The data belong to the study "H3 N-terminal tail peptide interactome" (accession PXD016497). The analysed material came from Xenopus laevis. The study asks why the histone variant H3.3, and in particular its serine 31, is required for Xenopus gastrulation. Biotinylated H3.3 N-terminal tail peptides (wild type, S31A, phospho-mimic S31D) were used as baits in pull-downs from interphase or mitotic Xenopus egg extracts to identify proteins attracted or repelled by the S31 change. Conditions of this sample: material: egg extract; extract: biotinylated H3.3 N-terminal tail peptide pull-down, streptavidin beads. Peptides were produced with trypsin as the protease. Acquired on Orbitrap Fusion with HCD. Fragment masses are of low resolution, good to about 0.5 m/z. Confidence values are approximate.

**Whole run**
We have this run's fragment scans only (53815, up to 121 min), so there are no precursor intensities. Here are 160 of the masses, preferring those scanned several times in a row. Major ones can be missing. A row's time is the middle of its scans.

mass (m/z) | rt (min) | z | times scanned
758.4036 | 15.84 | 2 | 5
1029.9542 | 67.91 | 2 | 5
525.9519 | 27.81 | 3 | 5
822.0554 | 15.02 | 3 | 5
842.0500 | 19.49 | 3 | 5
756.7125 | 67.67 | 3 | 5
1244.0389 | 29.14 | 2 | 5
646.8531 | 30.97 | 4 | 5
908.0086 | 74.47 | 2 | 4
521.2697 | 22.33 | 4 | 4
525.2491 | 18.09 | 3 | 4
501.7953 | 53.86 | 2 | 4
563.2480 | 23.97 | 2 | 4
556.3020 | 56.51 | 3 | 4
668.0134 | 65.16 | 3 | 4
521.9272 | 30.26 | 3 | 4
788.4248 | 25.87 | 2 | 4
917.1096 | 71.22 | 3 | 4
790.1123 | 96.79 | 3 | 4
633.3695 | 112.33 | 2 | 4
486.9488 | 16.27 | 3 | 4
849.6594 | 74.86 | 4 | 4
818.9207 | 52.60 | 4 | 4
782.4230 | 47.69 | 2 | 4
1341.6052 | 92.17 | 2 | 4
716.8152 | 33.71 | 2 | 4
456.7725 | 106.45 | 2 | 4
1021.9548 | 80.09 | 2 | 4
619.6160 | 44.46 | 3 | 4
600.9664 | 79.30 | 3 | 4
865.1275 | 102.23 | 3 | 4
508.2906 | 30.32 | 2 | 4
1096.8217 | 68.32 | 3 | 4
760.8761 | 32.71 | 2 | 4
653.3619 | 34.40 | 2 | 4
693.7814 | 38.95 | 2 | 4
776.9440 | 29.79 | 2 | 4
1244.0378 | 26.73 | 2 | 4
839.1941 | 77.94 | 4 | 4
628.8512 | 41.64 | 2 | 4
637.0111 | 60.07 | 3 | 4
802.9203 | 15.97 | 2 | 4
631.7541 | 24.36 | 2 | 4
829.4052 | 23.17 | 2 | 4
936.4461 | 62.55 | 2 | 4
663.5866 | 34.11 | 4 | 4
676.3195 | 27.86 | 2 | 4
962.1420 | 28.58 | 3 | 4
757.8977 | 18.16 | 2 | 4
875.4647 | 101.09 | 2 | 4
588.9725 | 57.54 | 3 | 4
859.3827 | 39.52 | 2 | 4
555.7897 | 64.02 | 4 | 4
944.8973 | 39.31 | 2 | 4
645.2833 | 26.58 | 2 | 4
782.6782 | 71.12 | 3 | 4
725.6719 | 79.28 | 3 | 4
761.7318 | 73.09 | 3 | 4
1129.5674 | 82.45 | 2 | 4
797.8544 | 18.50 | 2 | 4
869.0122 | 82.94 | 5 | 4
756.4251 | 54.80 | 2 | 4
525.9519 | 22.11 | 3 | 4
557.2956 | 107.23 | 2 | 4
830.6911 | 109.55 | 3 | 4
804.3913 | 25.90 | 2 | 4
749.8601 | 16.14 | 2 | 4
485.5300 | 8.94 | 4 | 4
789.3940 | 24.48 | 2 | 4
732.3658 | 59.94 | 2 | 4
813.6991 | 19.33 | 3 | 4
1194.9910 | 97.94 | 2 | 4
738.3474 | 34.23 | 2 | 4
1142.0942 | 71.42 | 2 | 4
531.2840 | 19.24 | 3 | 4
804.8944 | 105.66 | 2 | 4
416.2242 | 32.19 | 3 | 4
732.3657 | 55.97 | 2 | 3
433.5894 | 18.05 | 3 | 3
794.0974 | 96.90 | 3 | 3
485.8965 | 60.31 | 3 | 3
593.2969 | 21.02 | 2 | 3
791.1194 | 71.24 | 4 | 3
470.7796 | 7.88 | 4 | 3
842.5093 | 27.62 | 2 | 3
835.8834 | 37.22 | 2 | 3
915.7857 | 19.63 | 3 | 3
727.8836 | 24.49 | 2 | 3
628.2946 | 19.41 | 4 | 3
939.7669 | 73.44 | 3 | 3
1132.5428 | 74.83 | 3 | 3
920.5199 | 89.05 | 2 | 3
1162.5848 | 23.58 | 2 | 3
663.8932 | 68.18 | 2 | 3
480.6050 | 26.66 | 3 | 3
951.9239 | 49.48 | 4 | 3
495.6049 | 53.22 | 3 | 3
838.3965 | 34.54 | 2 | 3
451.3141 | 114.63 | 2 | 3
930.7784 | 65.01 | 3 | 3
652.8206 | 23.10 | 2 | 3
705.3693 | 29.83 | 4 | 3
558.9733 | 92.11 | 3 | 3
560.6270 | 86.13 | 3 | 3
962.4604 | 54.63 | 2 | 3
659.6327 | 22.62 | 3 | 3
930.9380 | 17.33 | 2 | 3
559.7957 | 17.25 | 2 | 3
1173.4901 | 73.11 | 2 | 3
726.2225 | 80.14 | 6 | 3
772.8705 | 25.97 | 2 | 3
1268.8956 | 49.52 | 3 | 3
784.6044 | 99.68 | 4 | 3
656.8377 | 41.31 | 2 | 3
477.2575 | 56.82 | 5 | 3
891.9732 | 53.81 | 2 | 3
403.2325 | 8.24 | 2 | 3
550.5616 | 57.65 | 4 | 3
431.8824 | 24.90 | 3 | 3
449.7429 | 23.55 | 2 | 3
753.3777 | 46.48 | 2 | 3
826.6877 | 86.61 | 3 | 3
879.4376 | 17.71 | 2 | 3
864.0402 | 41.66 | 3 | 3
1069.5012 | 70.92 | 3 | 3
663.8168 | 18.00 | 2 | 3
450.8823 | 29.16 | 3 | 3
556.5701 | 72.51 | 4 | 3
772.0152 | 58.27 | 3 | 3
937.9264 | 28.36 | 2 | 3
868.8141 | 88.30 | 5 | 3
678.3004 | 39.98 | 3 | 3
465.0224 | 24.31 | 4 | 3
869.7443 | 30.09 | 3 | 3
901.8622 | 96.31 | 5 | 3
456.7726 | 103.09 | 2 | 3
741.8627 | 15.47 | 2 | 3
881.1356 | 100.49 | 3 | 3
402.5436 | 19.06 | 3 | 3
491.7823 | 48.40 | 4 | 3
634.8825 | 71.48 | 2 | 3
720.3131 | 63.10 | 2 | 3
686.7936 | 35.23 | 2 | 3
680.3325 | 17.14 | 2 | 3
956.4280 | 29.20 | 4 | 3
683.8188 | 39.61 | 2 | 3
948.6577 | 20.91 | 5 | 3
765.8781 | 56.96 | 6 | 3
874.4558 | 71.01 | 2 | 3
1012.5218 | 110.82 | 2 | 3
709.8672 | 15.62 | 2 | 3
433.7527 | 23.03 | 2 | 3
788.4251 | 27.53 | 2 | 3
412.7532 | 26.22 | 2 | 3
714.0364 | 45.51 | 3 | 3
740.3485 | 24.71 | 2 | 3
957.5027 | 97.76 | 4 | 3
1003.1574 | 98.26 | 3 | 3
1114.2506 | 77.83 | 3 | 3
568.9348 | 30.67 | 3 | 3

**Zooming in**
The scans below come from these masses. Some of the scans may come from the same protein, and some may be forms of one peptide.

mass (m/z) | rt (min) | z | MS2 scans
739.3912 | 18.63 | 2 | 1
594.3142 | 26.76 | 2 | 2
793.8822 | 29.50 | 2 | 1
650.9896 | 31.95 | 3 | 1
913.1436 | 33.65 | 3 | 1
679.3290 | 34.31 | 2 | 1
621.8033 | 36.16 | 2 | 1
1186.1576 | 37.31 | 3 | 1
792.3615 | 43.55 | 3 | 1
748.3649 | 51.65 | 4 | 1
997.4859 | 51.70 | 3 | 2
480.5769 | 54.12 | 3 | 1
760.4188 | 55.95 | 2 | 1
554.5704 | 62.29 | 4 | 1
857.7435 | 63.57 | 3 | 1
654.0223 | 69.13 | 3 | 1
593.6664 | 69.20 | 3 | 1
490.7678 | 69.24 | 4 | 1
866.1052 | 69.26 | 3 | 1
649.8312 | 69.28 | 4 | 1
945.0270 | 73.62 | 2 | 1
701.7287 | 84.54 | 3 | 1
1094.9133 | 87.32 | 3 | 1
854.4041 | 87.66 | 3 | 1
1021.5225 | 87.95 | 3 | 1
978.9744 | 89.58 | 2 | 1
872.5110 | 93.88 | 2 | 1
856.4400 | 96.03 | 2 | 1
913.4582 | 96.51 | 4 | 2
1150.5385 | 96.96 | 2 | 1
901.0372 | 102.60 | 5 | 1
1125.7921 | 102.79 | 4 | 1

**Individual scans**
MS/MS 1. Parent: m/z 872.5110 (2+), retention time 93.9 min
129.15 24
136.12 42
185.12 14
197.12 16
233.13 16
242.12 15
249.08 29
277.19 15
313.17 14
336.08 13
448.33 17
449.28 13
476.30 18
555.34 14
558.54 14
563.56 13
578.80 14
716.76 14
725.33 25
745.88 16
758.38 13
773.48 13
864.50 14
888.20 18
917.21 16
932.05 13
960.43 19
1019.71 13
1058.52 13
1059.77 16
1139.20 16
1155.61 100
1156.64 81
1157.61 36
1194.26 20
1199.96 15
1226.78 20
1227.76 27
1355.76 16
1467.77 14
Ion assignments: y5 = 555.34; y7 +GL = 725.33; y11 = 1155.61; y12 +A = 1226.78; y15 +IGA = 1467.77; b2 +YI = 277.19; b10 = 1019.71; a2 = 249.08; y10 or b11-H2O = 1058.52; y11 iso1 = 1156.64
Ranking:
- YIIGAAPVAYGLPVALR [good, 90%]

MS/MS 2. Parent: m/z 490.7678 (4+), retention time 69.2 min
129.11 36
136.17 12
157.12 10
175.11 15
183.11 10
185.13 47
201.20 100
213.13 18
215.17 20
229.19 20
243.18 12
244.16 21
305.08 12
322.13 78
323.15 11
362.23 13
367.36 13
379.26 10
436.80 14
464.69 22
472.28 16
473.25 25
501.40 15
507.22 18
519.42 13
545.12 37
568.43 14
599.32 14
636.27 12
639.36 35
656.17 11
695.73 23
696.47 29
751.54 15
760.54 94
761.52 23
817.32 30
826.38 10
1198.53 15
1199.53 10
Ion assignments: y1 +R = 175.11; y2 +F = 322.13; y5 +QAD = 636.27; y10^2 = 639.36; y11^2 +I = 695.73; y12^2 +E = 760.54; y13^2 +L = 817.32; y13^3 = 545.12; b2 +DL = 229.19; y1-H2O = 157.12; y2-NH3 = 305.08; a2 = 201.20; y12-H2O^2 or y6 = 751.54
Ranking:
- DLVLEIIREKDQADFR [firm, 99%]

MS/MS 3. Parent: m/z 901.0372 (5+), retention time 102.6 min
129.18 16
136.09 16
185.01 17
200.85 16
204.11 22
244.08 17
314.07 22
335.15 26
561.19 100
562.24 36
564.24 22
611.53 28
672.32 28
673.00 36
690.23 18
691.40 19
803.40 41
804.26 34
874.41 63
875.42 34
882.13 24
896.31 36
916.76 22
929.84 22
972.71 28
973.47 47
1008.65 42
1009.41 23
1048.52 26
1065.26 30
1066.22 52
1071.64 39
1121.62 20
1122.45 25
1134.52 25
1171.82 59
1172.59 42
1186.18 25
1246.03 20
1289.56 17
Ion assignments: y2 +GK = 204.11; y3 +M = 335.15; y5 +PE = 561.19; y6 +E = 690.23; y7 +L = 803.40; y8 +A = 874.41; b3 +IEA = 314.07; b16^2 = 916.76; b18^2 +LA = 1008.65; b20^2 +LI = 1121.62; b28^3 = 1071.64; b31^3 +ADD = 1171.82; y1-H2O = 129.18; y6-H2O = 672.32; b19^2 or y19^2 = 1065.26; y21^2 or b21^2 = 1186.18; Y immonium = 136.09; y5 iso1 = 562.24; y8 iso1 = 875.42
Ranking:
- IEALQTHDNHMVYHAALALIEKYFSGEEADDIALEPEMGK with an M+2 precursor [good, 85%]
- anything else [speculative, 15%]

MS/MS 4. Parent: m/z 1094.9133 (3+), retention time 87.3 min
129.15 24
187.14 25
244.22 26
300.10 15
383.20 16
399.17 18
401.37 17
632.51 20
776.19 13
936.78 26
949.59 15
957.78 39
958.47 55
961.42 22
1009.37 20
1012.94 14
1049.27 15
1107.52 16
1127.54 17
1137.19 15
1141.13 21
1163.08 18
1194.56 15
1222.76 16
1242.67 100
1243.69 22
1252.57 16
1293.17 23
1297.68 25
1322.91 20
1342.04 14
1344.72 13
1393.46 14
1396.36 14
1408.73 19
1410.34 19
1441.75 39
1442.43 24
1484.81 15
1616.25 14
Ion assignments: y6 = 632.51; y13 = 1408.73; y18^2 = 958.47; y22^2 = 1194.56; y23^2 +P = 1242.67; y24^2 +T = 1293.17; y26^2 +SL = 1393.46; y27^2 +P = 1441.75; b2 +SV = 187.14; b3 +I = 300.10; b4 +T = 401.37; b4-H2O = 383.20
Ranking:
- SVITPSLTPMLLDPNSAHPNLHLSDGLTSVR [good, 90%]

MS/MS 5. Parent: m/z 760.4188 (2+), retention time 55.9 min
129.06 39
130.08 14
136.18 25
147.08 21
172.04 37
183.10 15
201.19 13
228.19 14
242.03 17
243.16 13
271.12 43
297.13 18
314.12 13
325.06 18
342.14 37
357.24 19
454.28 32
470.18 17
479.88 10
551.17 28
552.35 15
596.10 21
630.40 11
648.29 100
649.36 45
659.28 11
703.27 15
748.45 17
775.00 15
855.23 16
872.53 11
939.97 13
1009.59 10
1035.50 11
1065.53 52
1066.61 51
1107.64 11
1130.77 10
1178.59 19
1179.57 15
Ion assignments: y1 +K = 147.08; y3 +PI = 357.24; y4 +P = 454.28; y6 +PP = 648.29; y11 = 1065.53; y12 +I = 1178.59; b2 +GN = 172.04; b3 +V = 271.12; b4 +A = 342.14; b10 = 872.53; y1-H2O = 129.06; y6-H2O = 630.40; b4-NH3 = 325.06; a4 = 314.12; y6 iso1 = 649.36; y12 iso1 = 1179.57
Ranking:
- GNVAIGCSAVPPPPIK [firm, 99%]

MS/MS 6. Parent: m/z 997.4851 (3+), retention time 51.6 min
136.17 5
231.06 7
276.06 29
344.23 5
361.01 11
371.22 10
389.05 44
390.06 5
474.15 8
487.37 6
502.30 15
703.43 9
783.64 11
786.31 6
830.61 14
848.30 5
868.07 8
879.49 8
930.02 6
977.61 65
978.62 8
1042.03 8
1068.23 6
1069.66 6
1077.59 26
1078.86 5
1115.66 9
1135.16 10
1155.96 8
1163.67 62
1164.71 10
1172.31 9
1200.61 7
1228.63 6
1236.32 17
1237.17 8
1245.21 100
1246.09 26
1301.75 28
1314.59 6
Ion assignments: y4 = 487.37; y6 +SE = 703.43; y10 = 1200.61; y11 +N = 1314.59; y13^2 +EK = 786.31; y15^2 +AD = 879.49; y17^2 +PV = 977.61; y18^2 +E = 1042.03; y19^2 +A = 1077.59; y20^2 +D = 1135.16; y21^2 +G = 1163.67; y22^2 +Y = 1245.21; y23^2 +I = 1301.75; b3 +SGM = 276.06; b4 +L = 389.05; b5 +I = 502.30; y22-H2O^2 = 1236.32; b4-H2O = 371.22; y22^3 or b16-NH3^2 = 830.61; Y immonium = 136.17; b4 iso1 = 390.06
Ranking:
- SGMLIYGDAEPVADEKNPREDSEINIK [firm, 99%]

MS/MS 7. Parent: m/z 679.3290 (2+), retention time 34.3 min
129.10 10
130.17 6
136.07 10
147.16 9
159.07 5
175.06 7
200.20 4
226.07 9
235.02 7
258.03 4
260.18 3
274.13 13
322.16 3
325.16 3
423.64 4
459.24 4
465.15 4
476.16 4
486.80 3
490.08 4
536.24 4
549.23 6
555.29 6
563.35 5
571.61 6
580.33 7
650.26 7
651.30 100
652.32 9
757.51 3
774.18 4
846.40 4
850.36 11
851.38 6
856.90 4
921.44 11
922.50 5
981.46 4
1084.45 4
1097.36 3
Ion assignments: y1 +K = 147.16; y2 +I = 260.18; y4 +TD = 476.16; y5 +S = 563.35; y6 +S = 650.26; y8 +SL = 850.36; y9 +A = 921.44; y10 +Y = 1084.45; b2 +TG = 159.07; b3 +D = 274.13; y1-H2O = 129.10; y4-NH3 = 459.24; b5-H2O = 490.08; Y immonium = 136.07; y8 iso1 = 851.38; y9 iso1 = 922.50
Ranking:
- TGDYASLSSTDIK [firm, 99%]

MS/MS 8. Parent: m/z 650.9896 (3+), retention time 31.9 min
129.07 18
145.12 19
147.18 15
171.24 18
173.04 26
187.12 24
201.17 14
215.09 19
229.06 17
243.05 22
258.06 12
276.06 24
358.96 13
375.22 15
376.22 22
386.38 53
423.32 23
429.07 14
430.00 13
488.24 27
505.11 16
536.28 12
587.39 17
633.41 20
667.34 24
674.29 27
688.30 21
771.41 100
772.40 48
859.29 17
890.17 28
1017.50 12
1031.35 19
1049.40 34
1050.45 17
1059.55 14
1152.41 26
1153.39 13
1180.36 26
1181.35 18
Ion assignments: y2 +TR = 276.06; y3 +V = 375.22; y4 +I = 488.24; y5 +V = 587.39; y6 +S = 674.29; y7 +P = 771.41; y7^2 = 386.38; y17^2 = 890.17; b2 +TA = 173.04; b11 = 1049.40; b12 +M = 1180.36; y2-H2O = 258.06; b11-H2O = 1031.35; a2 = 145.12; y7 iso1 = 772.40; b11 iso1 = 1050.45; b12 iso1 = 1181.35
Ranking:
- TAGSERDSSASMPSVIVTR [firm, 99%]

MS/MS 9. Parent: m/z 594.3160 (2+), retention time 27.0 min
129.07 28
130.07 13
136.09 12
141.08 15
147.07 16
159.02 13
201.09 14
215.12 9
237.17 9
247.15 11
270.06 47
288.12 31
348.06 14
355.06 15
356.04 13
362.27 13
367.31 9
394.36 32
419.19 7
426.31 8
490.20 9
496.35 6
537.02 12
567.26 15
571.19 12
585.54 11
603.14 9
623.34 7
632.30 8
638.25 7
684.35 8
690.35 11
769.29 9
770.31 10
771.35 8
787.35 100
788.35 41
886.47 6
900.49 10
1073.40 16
Ion assignments: y1 +K = 147.07; y3 +NT = 362.27; y4 +Q = 490.20; y6 +SL = 690.35; y7 +P = 787.35; y7^2 = 394.36; y8 +L = 900.49; b2 +AS = 159.02; b3 +E = 288.12; y1-H2O = 129.07; y7-NH3 = 770.31; b2-H2O = 141.08; b3-H2O = 270.06; b6-H2O = 567.26; parent-H2O^2 = 585.54; y7 iso1 = 788.35
Ranking:
- ASELPSLQNTK [firm, 99%]

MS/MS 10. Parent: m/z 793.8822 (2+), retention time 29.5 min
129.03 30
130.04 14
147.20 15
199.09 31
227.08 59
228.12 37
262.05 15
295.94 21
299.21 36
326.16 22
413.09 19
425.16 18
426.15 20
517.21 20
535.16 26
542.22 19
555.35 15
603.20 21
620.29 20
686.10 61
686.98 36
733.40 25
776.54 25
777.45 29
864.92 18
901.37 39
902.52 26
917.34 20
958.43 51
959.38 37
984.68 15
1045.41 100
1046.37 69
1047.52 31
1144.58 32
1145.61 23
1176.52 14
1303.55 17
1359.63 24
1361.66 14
Ion assignments: y1 +K = 147.20; y5 = 620.29; y6 +L = 733.40; y8 +PA = 901.37; y9 +G = 958.43; y10 +S = 1045.41; y11 +V = 1144.58; b5 = 542.22; y1-H2O = 129.03; y5-NH3 = 603.20; b2-H2O = 199.09; b3-H2O = 295.94; b4-H2O = 425.16; b7 or y13^2 = 686.10; y8 iso1 = 902.52; y9 iso1 = 959.38; y10 iso1 = 1046.37; y11 iso1 = 1145.61
Ranking:
- ESPEVSGPALTDEQK [firm, 99%]

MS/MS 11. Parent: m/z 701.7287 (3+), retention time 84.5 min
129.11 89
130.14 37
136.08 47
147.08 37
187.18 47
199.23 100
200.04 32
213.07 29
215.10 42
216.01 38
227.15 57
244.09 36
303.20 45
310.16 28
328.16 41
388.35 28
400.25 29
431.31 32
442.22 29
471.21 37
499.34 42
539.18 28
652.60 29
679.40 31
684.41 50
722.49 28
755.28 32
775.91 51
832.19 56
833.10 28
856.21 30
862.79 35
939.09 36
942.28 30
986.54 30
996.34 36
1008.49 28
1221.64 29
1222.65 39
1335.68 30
Ion assignments: y1 +K = 147.08; y3 +KL = 388.35; y10 = 1221.64; y14^2 = 832.19; y16^2 +TL = 939.09; b2 +IL = 227.15; b3 +T = 328.16; b9^2 = 499.34; y1-H2O = 129.11; b3-H2O = 310.16; a2 = 199.23
Ranking:
- ILTLISQIDVNNEFDKLK [good, 90%]

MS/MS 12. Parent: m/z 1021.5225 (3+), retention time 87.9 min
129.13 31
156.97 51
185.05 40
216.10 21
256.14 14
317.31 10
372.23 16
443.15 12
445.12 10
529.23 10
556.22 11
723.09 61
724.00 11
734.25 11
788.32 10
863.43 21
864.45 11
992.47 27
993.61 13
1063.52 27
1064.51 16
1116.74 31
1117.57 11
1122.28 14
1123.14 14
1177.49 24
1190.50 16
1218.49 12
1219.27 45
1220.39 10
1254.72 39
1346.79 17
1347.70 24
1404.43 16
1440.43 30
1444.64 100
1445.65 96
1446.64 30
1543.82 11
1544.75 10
Ion assignments: y3 +GLK = 317.31; y7 = 734.25; y8 +E = 863.43; y10 +SI = 1063.52; y11 +N = 1177.49; y13 +GI = 1347.70; y14 +P = 1444.64; y14^2 = 723.09; y15 +V = 1543.82; y22^2 = 1116.74; y23^2 +F = 1190.50; y24^2 +G = 1218.49; y27^2 +GQA = 1346.79; y28^2 +D = 1404.43; b2 +AI = 185.05; b3 +A = 256.14; b6 +DGQ = 556.22; y1-H2O = 129.13; a2 = 156.97; y8 iso1 = 864.45; y10 iso1 = 1064.51; y14 iso1 = 1445.65; y15 iso1 = 1544.75
Ranking:
- AIADGQAGFGSDTLSKVPGINSIEQGMTGLK [firm, 99%]

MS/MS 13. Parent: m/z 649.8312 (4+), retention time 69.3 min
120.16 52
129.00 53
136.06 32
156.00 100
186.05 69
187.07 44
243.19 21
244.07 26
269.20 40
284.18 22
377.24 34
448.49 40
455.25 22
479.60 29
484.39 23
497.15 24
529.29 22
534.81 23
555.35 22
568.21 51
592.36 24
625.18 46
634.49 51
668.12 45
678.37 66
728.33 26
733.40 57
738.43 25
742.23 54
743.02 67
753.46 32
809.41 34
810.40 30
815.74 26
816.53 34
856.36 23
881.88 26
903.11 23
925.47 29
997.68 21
Ion assignments: y1 +H = 156.00; y2 +L = 269.20; y4 +DL = 497.15; y5 +K = 625.18; y6 +I = 738.43; y7 +A = 809.41; y11^2 = 634.49; y13^2 +ES = 742.23; y14^2 +F = 815.74; y15^3 +A = 568.21; b7 = 668.12; b9^2 +LN = 448.49; a2 = 186.05; y20^3 or y13-H2O^2 = 733.40; F immonium = 120.16
Ranking:
- NVKGPDGLNAFESTDNQAIKDLLH [firm, 99%]

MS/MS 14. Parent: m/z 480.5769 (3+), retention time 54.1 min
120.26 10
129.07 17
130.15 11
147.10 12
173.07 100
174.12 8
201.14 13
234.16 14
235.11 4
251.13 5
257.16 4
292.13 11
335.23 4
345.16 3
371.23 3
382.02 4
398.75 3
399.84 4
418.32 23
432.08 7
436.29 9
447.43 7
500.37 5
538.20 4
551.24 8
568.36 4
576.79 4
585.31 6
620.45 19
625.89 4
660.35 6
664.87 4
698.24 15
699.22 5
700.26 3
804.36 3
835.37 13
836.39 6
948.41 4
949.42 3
Ion assignments: y1 +K = 147.10; y2 +S = 234.16; y3 +T = 335.23; y4 +T = 436.29; y5 +D = 551.24; y6 +F = 698.24; y7 +H = 835.37; y7^2 = 418.32; y8 +L = 948.41; y10^2 +GF = 576.79; y11^2 +S = 620.45; b2 +SL = 201.14; b4 +SG = 345.16; y1-H2O = 129.07; a2 = 173.07; F immonium = 120.26; y6 iso1 = 699.22; y7 iso1 = 836.39; y8 iso1 = 949.42
Ranking:
- SLSGFLHFDTTSK [firm, 99%]

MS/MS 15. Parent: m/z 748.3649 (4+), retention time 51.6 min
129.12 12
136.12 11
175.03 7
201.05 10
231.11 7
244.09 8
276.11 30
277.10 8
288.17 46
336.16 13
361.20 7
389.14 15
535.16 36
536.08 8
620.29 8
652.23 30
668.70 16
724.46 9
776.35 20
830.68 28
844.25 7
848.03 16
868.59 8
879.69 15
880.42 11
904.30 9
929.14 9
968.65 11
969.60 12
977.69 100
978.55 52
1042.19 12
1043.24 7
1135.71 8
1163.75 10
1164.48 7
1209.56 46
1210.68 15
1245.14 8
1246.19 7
Same neutral mass as scan 6, at another charge and at about the same time. Recurring here: that scan's b3, b4, y15^2, y17^2, y18^2, y21^2 and y22^2.
Ion assignments: y4^2 = 244.09; y14^2 = 844.25; y15^2 +A = 879.69; y16^2 +V = 929.14; y17^2 +P = 977.69; y17^3 = 652.23; y18^2 +E = 1042.19; y21^2 +GDA = 1163.75; y21^3 = 776.35; y22^2 +Y = 1245.14; b3 +SGM = 276.11; b4 +L = 389.14; y1-H2O = 129.12; a4 = 361.20; a9 = 880.42; y22^3 or b16-NH3^2 = 830.68; y26^3 or y17-H2O^2 = 968.65; Y immonium = 136.12
Ranking:
- SGMLIYGDAEPVADEKNPREDSEINIK [good, 90%]

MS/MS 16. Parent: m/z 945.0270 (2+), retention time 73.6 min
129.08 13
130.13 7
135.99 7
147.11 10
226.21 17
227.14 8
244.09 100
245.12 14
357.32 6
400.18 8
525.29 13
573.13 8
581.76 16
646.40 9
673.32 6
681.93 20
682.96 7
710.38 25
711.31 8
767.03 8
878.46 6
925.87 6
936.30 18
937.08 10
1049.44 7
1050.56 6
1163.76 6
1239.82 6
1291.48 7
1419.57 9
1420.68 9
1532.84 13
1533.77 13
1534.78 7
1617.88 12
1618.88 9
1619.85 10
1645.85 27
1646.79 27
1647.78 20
Ion assignments: y1 +K = 147.11; y2 +P = 244.09; y3 +I = 357.32; b3 +ERN = 400.18; b9 = 1049.44; b9^2 = 525.29; b10^2 +I = 581.76; b11 +E = 1291.48; b11^2 = 646.40; b12^2 +A = 681.93; b13 +G = 1419.57; b14 +L = 1532.84; b14^2 = 767.03; b15 +I = 1645.85; y1-H2O = 129.08; y2-H2O = 226.21; a15 = 1617.88; y7-NH3 or b13^2 = 710.38; b13 iso1 = 1420.68; b14 iso1 = 1533.77; b15 iso1 = 1646.79
Ranking:
- ERNPPLNDIIEAGLIPK [firm, 99%]

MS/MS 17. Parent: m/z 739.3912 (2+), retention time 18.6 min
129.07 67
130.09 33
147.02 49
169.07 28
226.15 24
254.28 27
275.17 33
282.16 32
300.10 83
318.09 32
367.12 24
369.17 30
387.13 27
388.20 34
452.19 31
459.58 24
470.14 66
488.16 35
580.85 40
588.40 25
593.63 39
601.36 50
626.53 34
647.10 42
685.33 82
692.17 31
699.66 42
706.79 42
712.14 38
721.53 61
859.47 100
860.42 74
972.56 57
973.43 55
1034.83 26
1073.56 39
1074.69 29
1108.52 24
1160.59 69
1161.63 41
Ion assignments: y1 +K = 147.02; y2 +K = 275.17; y3 +I = 388.20; y5 +EA = 588.40; y6 +P = 685.33; y8 +SS = 859.47; y9 +I = 972.56; y10 +T = 1073.56; y11 +S = 1160.59; y11^2 = 580.85; b3 +(ac)-SST = 318.09; y1-H2O = 129.07; b3-H2O = 300.10; b4-H2O = 387.13; b5-H2O = 488.16; y10 iso1 = 1074.69; y11 iso1 = 1161.63
Ranking:
- (ac)-SSTSTISSPEAIKK [firm, 99%]

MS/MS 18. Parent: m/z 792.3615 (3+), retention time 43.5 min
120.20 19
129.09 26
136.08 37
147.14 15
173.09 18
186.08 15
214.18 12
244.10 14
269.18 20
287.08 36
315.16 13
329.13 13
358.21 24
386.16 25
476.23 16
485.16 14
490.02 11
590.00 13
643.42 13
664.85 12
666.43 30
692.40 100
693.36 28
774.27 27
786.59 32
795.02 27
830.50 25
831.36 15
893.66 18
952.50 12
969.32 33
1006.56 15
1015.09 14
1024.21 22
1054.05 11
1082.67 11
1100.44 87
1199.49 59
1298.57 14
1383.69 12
Ion assignments: y2 +FY = 329.13; y3 +G = 386.16; b12^2 = 666.43; b14^2 +WA = 795.02; b15^2 +A = 830.50; b19^2 = 1024.21; b19-H2O^2 = 1015.09; parent-H2O^3 = 786.59; F immonium = 120.20; Y immonium = 136.08
Ranking:
- KMNTNSRTEAPTWAAQDSGFY [good, 90%]

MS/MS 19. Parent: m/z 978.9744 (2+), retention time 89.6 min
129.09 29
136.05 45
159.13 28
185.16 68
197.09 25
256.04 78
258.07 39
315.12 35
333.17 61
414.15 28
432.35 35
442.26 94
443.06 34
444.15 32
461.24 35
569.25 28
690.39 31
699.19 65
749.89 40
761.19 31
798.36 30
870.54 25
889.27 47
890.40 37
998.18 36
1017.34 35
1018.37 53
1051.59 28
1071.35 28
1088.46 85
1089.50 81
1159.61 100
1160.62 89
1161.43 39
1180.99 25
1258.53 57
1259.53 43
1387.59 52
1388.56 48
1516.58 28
Ion assignments: y3 +SAR = 333.17; y4 +V = 432.35; y6 +EE = 690.39; y7 +A = 761.19; y8 +Q = 889.27; y9 +Q = 1017.34; y10 +A = 1088.46; y11 +A = 1159.61; y12 +V = 1258.53; y13 +E = 1387.59; b2 +(ac)-AA = 185.16; b3 +A = 256.04; b4 +W = 442.26; b6 +QE = 699.19; b7 +V = 798.36; y10-NH3 = 1071.35; b10-NH3 = 1051.59; a4 or y4-H2O = 414.15; W immonium = 159.13; b4 iso1 = 443.06; y11 iso1 = 1160.62; y12 iso1 = 1259.53; y13 iso1 = 1388.56
Ranking:
- (ac)-AAAWQEVAAQQAEEVSAR [firm, 99%]

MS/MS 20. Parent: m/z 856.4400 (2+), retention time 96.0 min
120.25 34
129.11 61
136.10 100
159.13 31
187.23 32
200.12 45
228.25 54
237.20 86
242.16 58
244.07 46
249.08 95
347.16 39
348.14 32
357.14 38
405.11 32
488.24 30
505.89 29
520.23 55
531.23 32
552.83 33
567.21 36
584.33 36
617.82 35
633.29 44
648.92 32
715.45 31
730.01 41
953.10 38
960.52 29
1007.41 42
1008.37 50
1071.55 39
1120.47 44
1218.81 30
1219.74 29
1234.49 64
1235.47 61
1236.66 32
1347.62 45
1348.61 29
Ion assignments: y2 +FA = 237.20; b3 +IYQ = 405.11; b4 +D = 520.23; b5 +L = 633.29; b8 +MKD = 1007.41; b9 +I = 1120.47; b10 +N = 1234.49; b10^2 = 617.82; b11 +L = 1347.62; y3-H2O = 347.16; a2 = 249.08; Y immonium = 136.10; b10 iso1 = 1235.47; b11 iso1 = 1348.61
Ranking:
- IYQDLMKDINLQFA [firm, 99%]

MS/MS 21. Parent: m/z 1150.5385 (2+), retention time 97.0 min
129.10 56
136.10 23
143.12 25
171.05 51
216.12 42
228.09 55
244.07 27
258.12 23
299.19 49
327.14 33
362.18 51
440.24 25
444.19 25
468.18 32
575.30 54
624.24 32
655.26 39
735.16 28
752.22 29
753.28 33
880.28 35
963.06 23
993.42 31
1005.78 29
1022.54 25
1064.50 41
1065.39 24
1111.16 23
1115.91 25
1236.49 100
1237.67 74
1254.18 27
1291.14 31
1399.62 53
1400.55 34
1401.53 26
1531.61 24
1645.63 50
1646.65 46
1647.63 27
Ion assignments: y3 +SQK = 362.18; y5 +MM = 624.24; y6 +Q = 752.22; y7 +Q = 880.28; y8 +L = 993.42; y9 +A = 1064.50; y11 +GD = 1236.49; y12 +Y = 1399.62; y14 +DM = 1645.63; b2 +AV = 171.05; b3 +G = 228.09; b4 +V = 327.14; b7 +SQL = 655.26; y1-H2O = 129.10; y2-NH3 = 258.12; y6-NH3 = 735.16; b8-NH3 = 753.28; b15-NH3 = 1531.61; a2 = 143.12; a4 = 299.19; Y immonium = 136.10; y9 iso1 = 1065.39; y11 iso1 = 1237.67; y12 iso1 = 1400.55; y14 iso1 = 1646.65
Ranking:
- AVGVSQLDMYGDALQQMMSQK [firm, 99%]

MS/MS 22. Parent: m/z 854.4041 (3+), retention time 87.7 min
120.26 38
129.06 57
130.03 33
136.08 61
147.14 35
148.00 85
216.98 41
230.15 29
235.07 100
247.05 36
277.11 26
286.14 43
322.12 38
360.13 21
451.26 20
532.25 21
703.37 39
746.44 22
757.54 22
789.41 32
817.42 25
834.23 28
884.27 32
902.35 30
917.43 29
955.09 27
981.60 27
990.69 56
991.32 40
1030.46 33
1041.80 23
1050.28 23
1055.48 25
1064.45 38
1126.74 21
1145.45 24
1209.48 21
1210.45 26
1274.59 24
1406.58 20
Ion assignments: y1 +E = 148.00; y2 +S = 235.07; y3 +S = 322.12; b2 +MD = 247.05; b3 +I = 360.13; b5 +TA = 532.25; b7 +KE = 789.41; b8 +L = 902.35; b10 +QD = 1145.45; b11 +E = 1274.59; b17^2 = 990.69; b18^2 +F = 1064.45; b17-H2O^2 = 981.60; b13-H2O^2 or y13-H2O^2 = 757.54; b16-NH3^2 or b16-H2O^2 = 917.43; y9 or b9 = 1030.46; b18-NH3^2 or b18-H2O^2 = 1055.48; F immonium = 120.26
Ranking:
- MDITAKELQDEKETAFEFLSSE [firm, 99%]

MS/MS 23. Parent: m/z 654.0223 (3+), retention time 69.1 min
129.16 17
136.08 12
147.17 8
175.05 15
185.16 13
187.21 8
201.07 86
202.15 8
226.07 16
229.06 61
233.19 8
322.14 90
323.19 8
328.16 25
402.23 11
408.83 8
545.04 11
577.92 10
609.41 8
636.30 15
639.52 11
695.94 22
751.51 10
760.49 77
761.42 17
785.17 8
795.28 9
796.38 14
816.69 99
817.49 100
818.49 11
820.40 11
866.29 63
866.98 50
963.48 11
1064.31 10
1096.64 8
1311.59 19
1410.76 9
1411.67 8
The same neutral mass as scan 2, at another charge and at about the same time. The peaks in common include scan 2's b2, y1, y2, y5, y10^2, y11^2, y12^2 and y13^3.
Ion assignments: y1 +R = 175.05; y2 +F = 322.14; y5 +QAD = 636.30; y10^2 = 639.52; y11^2 +I = 695.94; y12^2 +E = 760.49; y13^2 +L = 816.69; y13^3 = 545.04; y14^2 +V = 866.29; y14^3 = 577.92; b2 +DL = 229.06; b3 +V = 328.16; b7 = 796.38; b14^2 = 820.40; y12-H2O^2 = 751.51; a2 = 201.07
Ranking:
- DLVLEIIREKDQADFR [firm, 99%]

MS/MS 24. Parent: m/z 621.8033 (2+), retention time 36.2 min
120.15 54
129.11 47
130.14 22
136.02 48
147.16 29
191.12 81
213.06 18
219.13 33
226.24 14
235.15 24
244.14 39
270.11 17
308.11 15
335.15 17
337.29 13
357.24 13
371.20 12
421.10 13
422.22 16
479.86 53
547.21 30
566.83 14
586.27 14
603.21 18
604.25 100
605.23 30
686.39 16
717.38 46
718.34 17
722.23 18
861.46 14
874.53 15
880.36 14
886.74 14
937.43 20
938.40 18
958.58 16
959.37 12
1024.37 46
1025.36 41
Ion assignments: y1 +K = 147.16; y3 +TS = 335.15; y5 +PD = 547.21; y6 +G = 604.25; y7 +L = 717.38; y8 +Y = 880.36; y9 +G = 937.43; y10 +S = 1024.37; b2 +AF = 219.13; y1-H2O = 129.11; a2 = 191.12; y6-H2O or y11^2 = 586.27; F immonium = 120.15; Y immonium = 136.02; y6 iso1 = 605.23; y7 iso1 = 718.34
Ranking:
- AFSGYLGPDTSK [firm, 99%]

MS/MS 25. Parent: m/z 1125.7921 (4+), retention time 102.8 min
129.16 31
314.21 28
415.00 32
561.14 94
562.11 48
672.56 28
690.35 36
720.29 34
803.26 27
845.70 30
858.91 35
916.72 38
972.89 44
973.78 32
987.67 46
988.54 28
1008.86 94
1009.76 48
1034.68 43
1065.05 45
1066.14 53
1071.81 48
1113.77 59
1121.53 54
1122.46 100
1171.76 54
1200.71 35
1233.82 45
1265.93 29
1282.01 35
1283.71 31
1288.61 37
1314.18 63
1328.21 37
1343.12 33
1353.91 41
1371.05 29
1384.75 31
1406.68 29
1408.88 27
Ion assignments: y5 = 561.14; y6 +E = 690.35; y7 +L = 803.26; y9 +IA = 987.67; y12 +ADD = 1288.61; y34^3 = 1282.01; b3 +IEA = 314.21; b14^2 = 845.70; b16^2 +AA = 916.72; b17^2 +L = 972.89; b18^2 +A = 1008.86; b31^3 = 1171.76; y1-H2O = 129.16; b19^2 or y19^2 = 1065.05; y9 iso1 = 988.54
Ranking:
- IEALQTHDNHMVYHAALALIEKYFSGEEADDIALEPEMGK with an M+1 precursor [fair, 70%]
- IEALQTHDN(deam)HMVYHAALALIEKYFSGEEADDIALEPEMGK [speculative, 10%]
- IEALQ(deam)THDNHMVYHAALALIEKYFSGEEADDIALEPEMGK [speculative, 5%]
- anything else [speculative, 15%]

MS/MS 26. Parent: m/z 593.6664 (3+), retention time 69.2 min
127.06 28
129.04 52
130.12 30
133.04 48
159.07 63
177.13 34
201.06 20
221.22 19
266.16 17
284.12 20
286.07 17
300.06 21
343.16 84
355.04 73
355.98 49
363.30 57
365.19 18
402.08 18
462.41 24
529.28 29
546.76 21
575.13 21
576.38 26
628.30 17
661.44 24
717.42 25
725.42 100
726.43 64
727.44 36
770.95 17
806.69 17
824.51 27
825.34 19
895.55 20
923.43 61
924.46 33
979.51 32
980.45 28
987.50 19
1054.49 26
Ion assignments: y3 +PVK = 343.16; y5 +SV = 529.28; y6 +V = 628.30; y7 +P = 725.42; y7^2 = 363.30; y12^2 = 661.44; b8 = 824.51; b9 +V = 923.43; b9^2 = 462.41; b10 +M = 1054.49; b11^2 +P = 576.38; y1-H2O = 129.04; b8 iso1 = 825.34; b9 iso1 = 924.46
Ranking:
- GDGDLRPLVMPVSVPVK [firm, 99%]

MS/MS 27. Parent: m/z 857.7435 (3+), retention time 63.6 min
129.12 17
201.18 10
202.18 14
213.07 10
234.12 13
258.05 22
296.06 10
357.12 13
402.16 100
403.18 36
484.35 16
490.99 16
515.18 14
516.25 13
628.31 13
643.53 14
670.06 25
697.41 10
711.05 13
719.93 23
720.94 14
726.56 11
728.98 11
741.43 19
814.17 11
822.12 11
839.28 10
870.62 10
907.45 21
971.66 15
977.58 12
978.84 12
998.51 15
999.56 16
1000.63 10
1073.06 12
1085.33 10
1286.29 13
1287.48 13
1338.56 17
Ion assignments: y2 +SK = 234.12; y4 +PA = 402.16; y5 +I = 515.18; y5^2 = 258.05; y6 +L = 628.31; y7 +I = 741.43; y9 +QE = 998.51; y12^2 +STV = 643.53; b8 = 839.28; b10 +MD = 1085.33; b12 +SN = 1286.29; y4 iso1 = 403.18; b12 iso1 = 1287.48
Ranking:
- NGPGFHNDMDSNSTVQEILIPASK [good, 90%]

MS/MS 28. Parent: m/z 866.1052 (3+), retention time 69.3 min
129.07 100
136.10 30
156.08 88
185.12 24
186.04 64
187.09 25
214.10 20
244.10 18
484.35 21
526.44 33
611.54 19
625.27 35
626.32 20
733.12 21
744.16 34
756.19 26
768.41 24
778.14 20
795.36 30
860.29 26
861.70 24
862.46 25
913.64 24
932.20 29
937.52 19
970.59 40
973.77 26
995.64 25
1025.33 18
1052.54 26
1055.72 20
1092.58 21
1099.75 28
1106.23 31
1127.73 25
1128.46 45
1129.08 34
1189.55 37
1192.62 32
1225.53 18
Ion assignments: y1 +H = 156.08; y5 = 625.27; y8 +QAI = 937.52; y9^2 +N = 526.44; y20^2 = 1099.75; y21^2 +G = 1128.46; y22^3 +K = 795.36; b2 +NV = 214.10; b6 = 611.54; a2 = 186.04; parent-H2O^3 = 860.29
Ranking:
- NVKGPDGLNAFESTDNQAIKDLLH [good, 90%]

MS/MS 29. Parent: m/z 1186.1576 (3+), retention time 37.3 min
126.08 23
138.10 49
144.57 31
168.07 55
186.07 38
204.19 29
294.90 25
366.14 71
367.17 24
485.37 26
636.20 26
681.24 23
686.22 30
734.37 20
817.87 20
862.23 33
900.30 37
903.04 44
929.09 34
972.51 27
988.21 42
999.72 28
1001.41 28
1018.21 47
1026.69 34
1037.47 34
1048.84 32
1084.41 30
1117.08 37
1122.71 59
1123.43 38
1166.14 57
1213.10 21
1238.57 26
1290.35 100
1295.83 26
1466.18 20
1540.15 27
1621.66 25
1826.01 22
Ion assignments: nothing assigned
Ranking: no confident match

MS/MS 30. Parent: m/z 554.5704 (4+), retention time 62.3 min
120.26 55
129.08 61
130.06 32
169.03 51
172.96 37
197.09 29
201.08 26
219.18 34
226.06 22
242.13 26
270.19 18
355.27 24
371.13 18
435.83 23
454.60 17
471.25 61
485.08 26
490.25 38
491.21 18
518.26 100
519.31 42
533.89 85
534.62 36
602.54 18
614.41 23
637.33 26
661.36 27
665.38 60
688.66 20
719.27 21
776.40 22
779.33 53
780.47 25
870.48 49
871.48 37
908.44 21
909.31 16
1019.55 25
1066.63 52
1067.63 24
Ion assignments: y4 = 471.25; y8 = 870.48; y8^2 = 435.83; y9^2 +V = 485.08; y10 +P = 1066.63; y10^2 = 533.89; y13^2 +EQL = 719.27; y14^2 +N = 776.40; b2 +RI = 270.19; b3 +T = 371.13; b4 +F = 518.26; b5 +F = 665.38; b6 +N = 779.33; b7 +E = 908.44; b7^2 = 454.60; a2 = 242.13; a4 = 490.25; a5 = 637.33; a1 or y1-H2O = 129.08; b4 iso1 = 519.31; b6 iso1 = 780.47; b7 iso1 = 909.31; y10 iso1 = 1067.63
Ranking:
- RITFFNEQLPVASKLPQVK [firm, 99%]

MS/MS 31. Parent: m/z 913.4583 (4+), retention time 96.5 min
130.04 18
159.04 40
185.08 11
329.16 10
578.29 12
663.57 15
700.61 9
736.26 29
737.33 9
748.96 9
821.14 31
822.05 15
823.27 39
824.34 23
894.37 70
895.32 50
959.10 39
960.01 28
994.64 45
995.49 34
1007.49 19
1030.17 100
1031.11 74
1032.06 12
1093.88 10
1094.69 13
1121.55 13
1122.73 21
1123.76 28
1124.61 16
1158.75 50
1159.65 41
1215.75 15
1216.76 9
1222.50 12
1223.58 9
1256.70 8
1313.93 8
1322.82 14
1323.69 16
Ion assignments: y5 = 578.29; y7 +GT = 736.26; y8 +S = 823.27; y9 +A = 894.37; y10 +I = 1007.49; y11 +N = 1121.55; y12 +T = 1222.50; b12^2 = 700.61; b14^2 +LQ = 821.14; b16^2 +FE = 959.10; b17^2 +A = 994.64; b17^3 = 663.57; b18^2 +A = 1030.17; b20^2 +WA = 1158.75; b23^2 +LTN = 1322.82; y1-NH3 = 130.04; b22-H2O^2 = 1256.70; a2 = 185.08; W immonium = 159.04; y7 iso1 = 737.33; y8 iso1 = 824.34; y9 iso1 = 895.32; y12 iso1 = 1223.58
Ranking:
- LVEFLSRHDNSTLQFEAAWALTNIASGTSDQTK [good, 90%]

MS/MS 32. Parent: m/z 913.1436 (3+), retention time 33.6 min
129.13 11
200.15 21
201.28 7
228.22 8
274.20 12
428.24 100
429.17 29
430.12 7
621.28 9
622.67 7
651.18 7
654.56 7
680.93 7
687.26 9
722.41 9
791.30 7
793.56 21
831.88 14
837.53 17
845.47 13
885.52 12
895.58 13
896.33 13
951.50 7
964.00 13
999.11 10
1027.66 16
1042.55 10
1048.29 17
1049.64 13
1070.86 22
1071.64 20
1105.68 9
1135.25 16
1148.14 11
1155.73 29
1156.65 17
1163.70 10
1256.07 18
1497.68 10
Ion assignments: y2 +VR = 274.20; y4 +PG = 428.24; y9 = 951.50; y20^2 = 1070.86; y23^2 +NQQ = 1256.07; b2 +NI = 228.22; b10 = 1049.64; b21^2 = 1155.73; a2 = 200.15; y8-NH3 or y23^3 = 837.53; y4 iso1 = 429.17
Ranking:
- NINQQSGAHVELQRNPPPITDPGVR [good, 90%]

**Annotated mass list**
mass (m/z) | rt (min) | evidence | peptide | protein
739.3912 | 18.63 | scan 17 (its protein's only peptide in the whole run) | (ac)-SSTSTISSPEAIKK | mon2.S (rests on one peptide)
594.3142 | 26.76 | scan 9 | ASELPSLQNTK | mideas.L
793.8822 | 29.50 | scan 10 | ESPEVSGPALTDEQK | arl6ip4
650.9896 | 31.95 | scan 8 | TAGSERDSSASMPSVIVTR | mideas.L
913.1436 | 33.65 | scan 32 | NINQQSGAHVELQRNPPPITDPGVR | fubp3.L
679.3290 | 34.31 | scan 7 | TGDYASLSSTDIK | nob1.S
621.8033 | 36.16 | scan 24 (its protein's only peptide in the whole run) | AFSGYLGPDTSK | esd.S (rests on one peptide)
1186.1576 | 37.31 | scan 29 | unlabelled | -
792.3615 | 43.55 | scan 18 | KMNTNSRTEAPTWAAQDSGFY | eif3e-a
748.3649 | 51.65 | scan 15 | SGMLIYGDAEPVADEKNPREDSEINIK | mideas.L
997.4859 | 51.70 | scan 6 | SGMLIYGDAEPVADEKNPREDSEINIK | mideas.L
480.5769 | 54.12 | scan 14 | SLSGFLHFDTTSK | nup205.S
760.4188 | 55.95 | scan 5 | GNVAIGCSAVPPPPIK | ythdf3.S
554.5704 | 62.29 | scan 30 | RITFFNEQLPVASKLPQVK | mideas.L
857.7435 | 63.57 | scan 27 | NGPGFHNDMDSNSTVQEILIPASK | fubp3.L
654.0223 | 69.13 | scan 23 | DLVLEIIREKDQADFR | fubp3.L
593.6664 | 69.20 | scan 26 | GDGDLRPLVMPVSVPVK | mideas.L
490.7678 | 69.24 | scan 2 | DLVLEIIREKDQADFR | fubp3.L
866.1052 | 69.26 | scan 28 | NVKGPDGLNAFESTDNQAIKDLLH | mtpn
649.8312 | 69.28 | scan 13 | NVKGPDGLNAFESTDNQAIKDLLH | mtpn
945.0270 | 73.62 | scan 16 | ERNPPLNDIIEAGLIPK | kpna1 (or a close relative)
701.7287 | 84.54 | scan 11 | ILTLISQIDVNNEFDKLK | nup205.S
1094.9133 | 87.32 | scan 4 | SVITPSLTPMLLDPNSAHPNLHLSDGLTSVR | Nuclear factor 7, ovary (Q91431)
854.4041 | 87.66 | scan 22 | MDITAKELQDEKETAFEFLSSE | mdh1
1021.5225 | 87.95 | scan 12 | AIADGQAGFGSDTLSKVPGINSIEQGMTGLK | ythdf3.S
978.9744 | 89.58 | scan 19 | (ac)-AAAWQEVAAQQAEEVSAR | mtdh.L
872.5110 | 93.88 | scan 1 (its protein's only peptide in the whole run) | YIIGAAPVAYGLPVALR | espl1.L (rests on one peptide)
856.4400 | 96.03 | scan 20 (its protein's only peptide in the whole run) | IYQDLMKDINLQFA | Sulfotransferase (Q6INL4) (rests on one peptide)
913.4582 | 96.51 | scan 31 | LVEFLSRHDNSTLQFEAAWALTNIASGTSDQTK | kpna1
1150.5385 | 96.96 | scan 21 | AVGVSQLDMYGDALQQMMSQK | mideas.L
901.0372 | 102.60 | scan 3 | IEALQTHDNHMVYHAALALIEKYFSGEEADDIALEPEMGK with an M+2 precursor | kpna1
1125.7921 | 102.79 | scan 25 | IEALQTHDNHMVYHAALALIEKYFSGEEADDIALEPEMGK with an M+1 precursor (modification uncertain) | kpna1

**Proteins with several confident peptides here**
- Scans 2, 23, 27 and 32: 3 peptides of Far upstream element-binding protein 3 (fubp3.L, A0A8J1LFS0). These scans cover residues 151-174, 227-242 and 380-404 of its 546 residues.
- Scans 3, 16, 25 and 31: 3 peptides of Importin subunit alpha-5 (kpna1, P52170). These scans cover residues 104-153 and 466-505 of its 522 residues. 1 of the peptides could also come from a close relative.
- Scans 5 and 12: 2 peptides of YTH domain-containing family protein (ythdf3.S, Q66J89). These scans cover residues 163-193 and 254-269 of its 572 residues.
- Scans 6, 8, 9, 15, 21, 26 and 30: 6 peptides of Mitotic deacetylase-associated SANT domain protein isoform X1 (mideas.L, A0A8J0TLL8). These scans cover residues 17-35, 140-160, 449-459, 491-507, 523-541 and 852-878 of its 1080 residues.
- Scans 11 and 14: 2 peptides of MGC83295 protein (nup205.S, Q642R6). These scans cover residues 186-203 and 1163-1175 of its 2011 residues.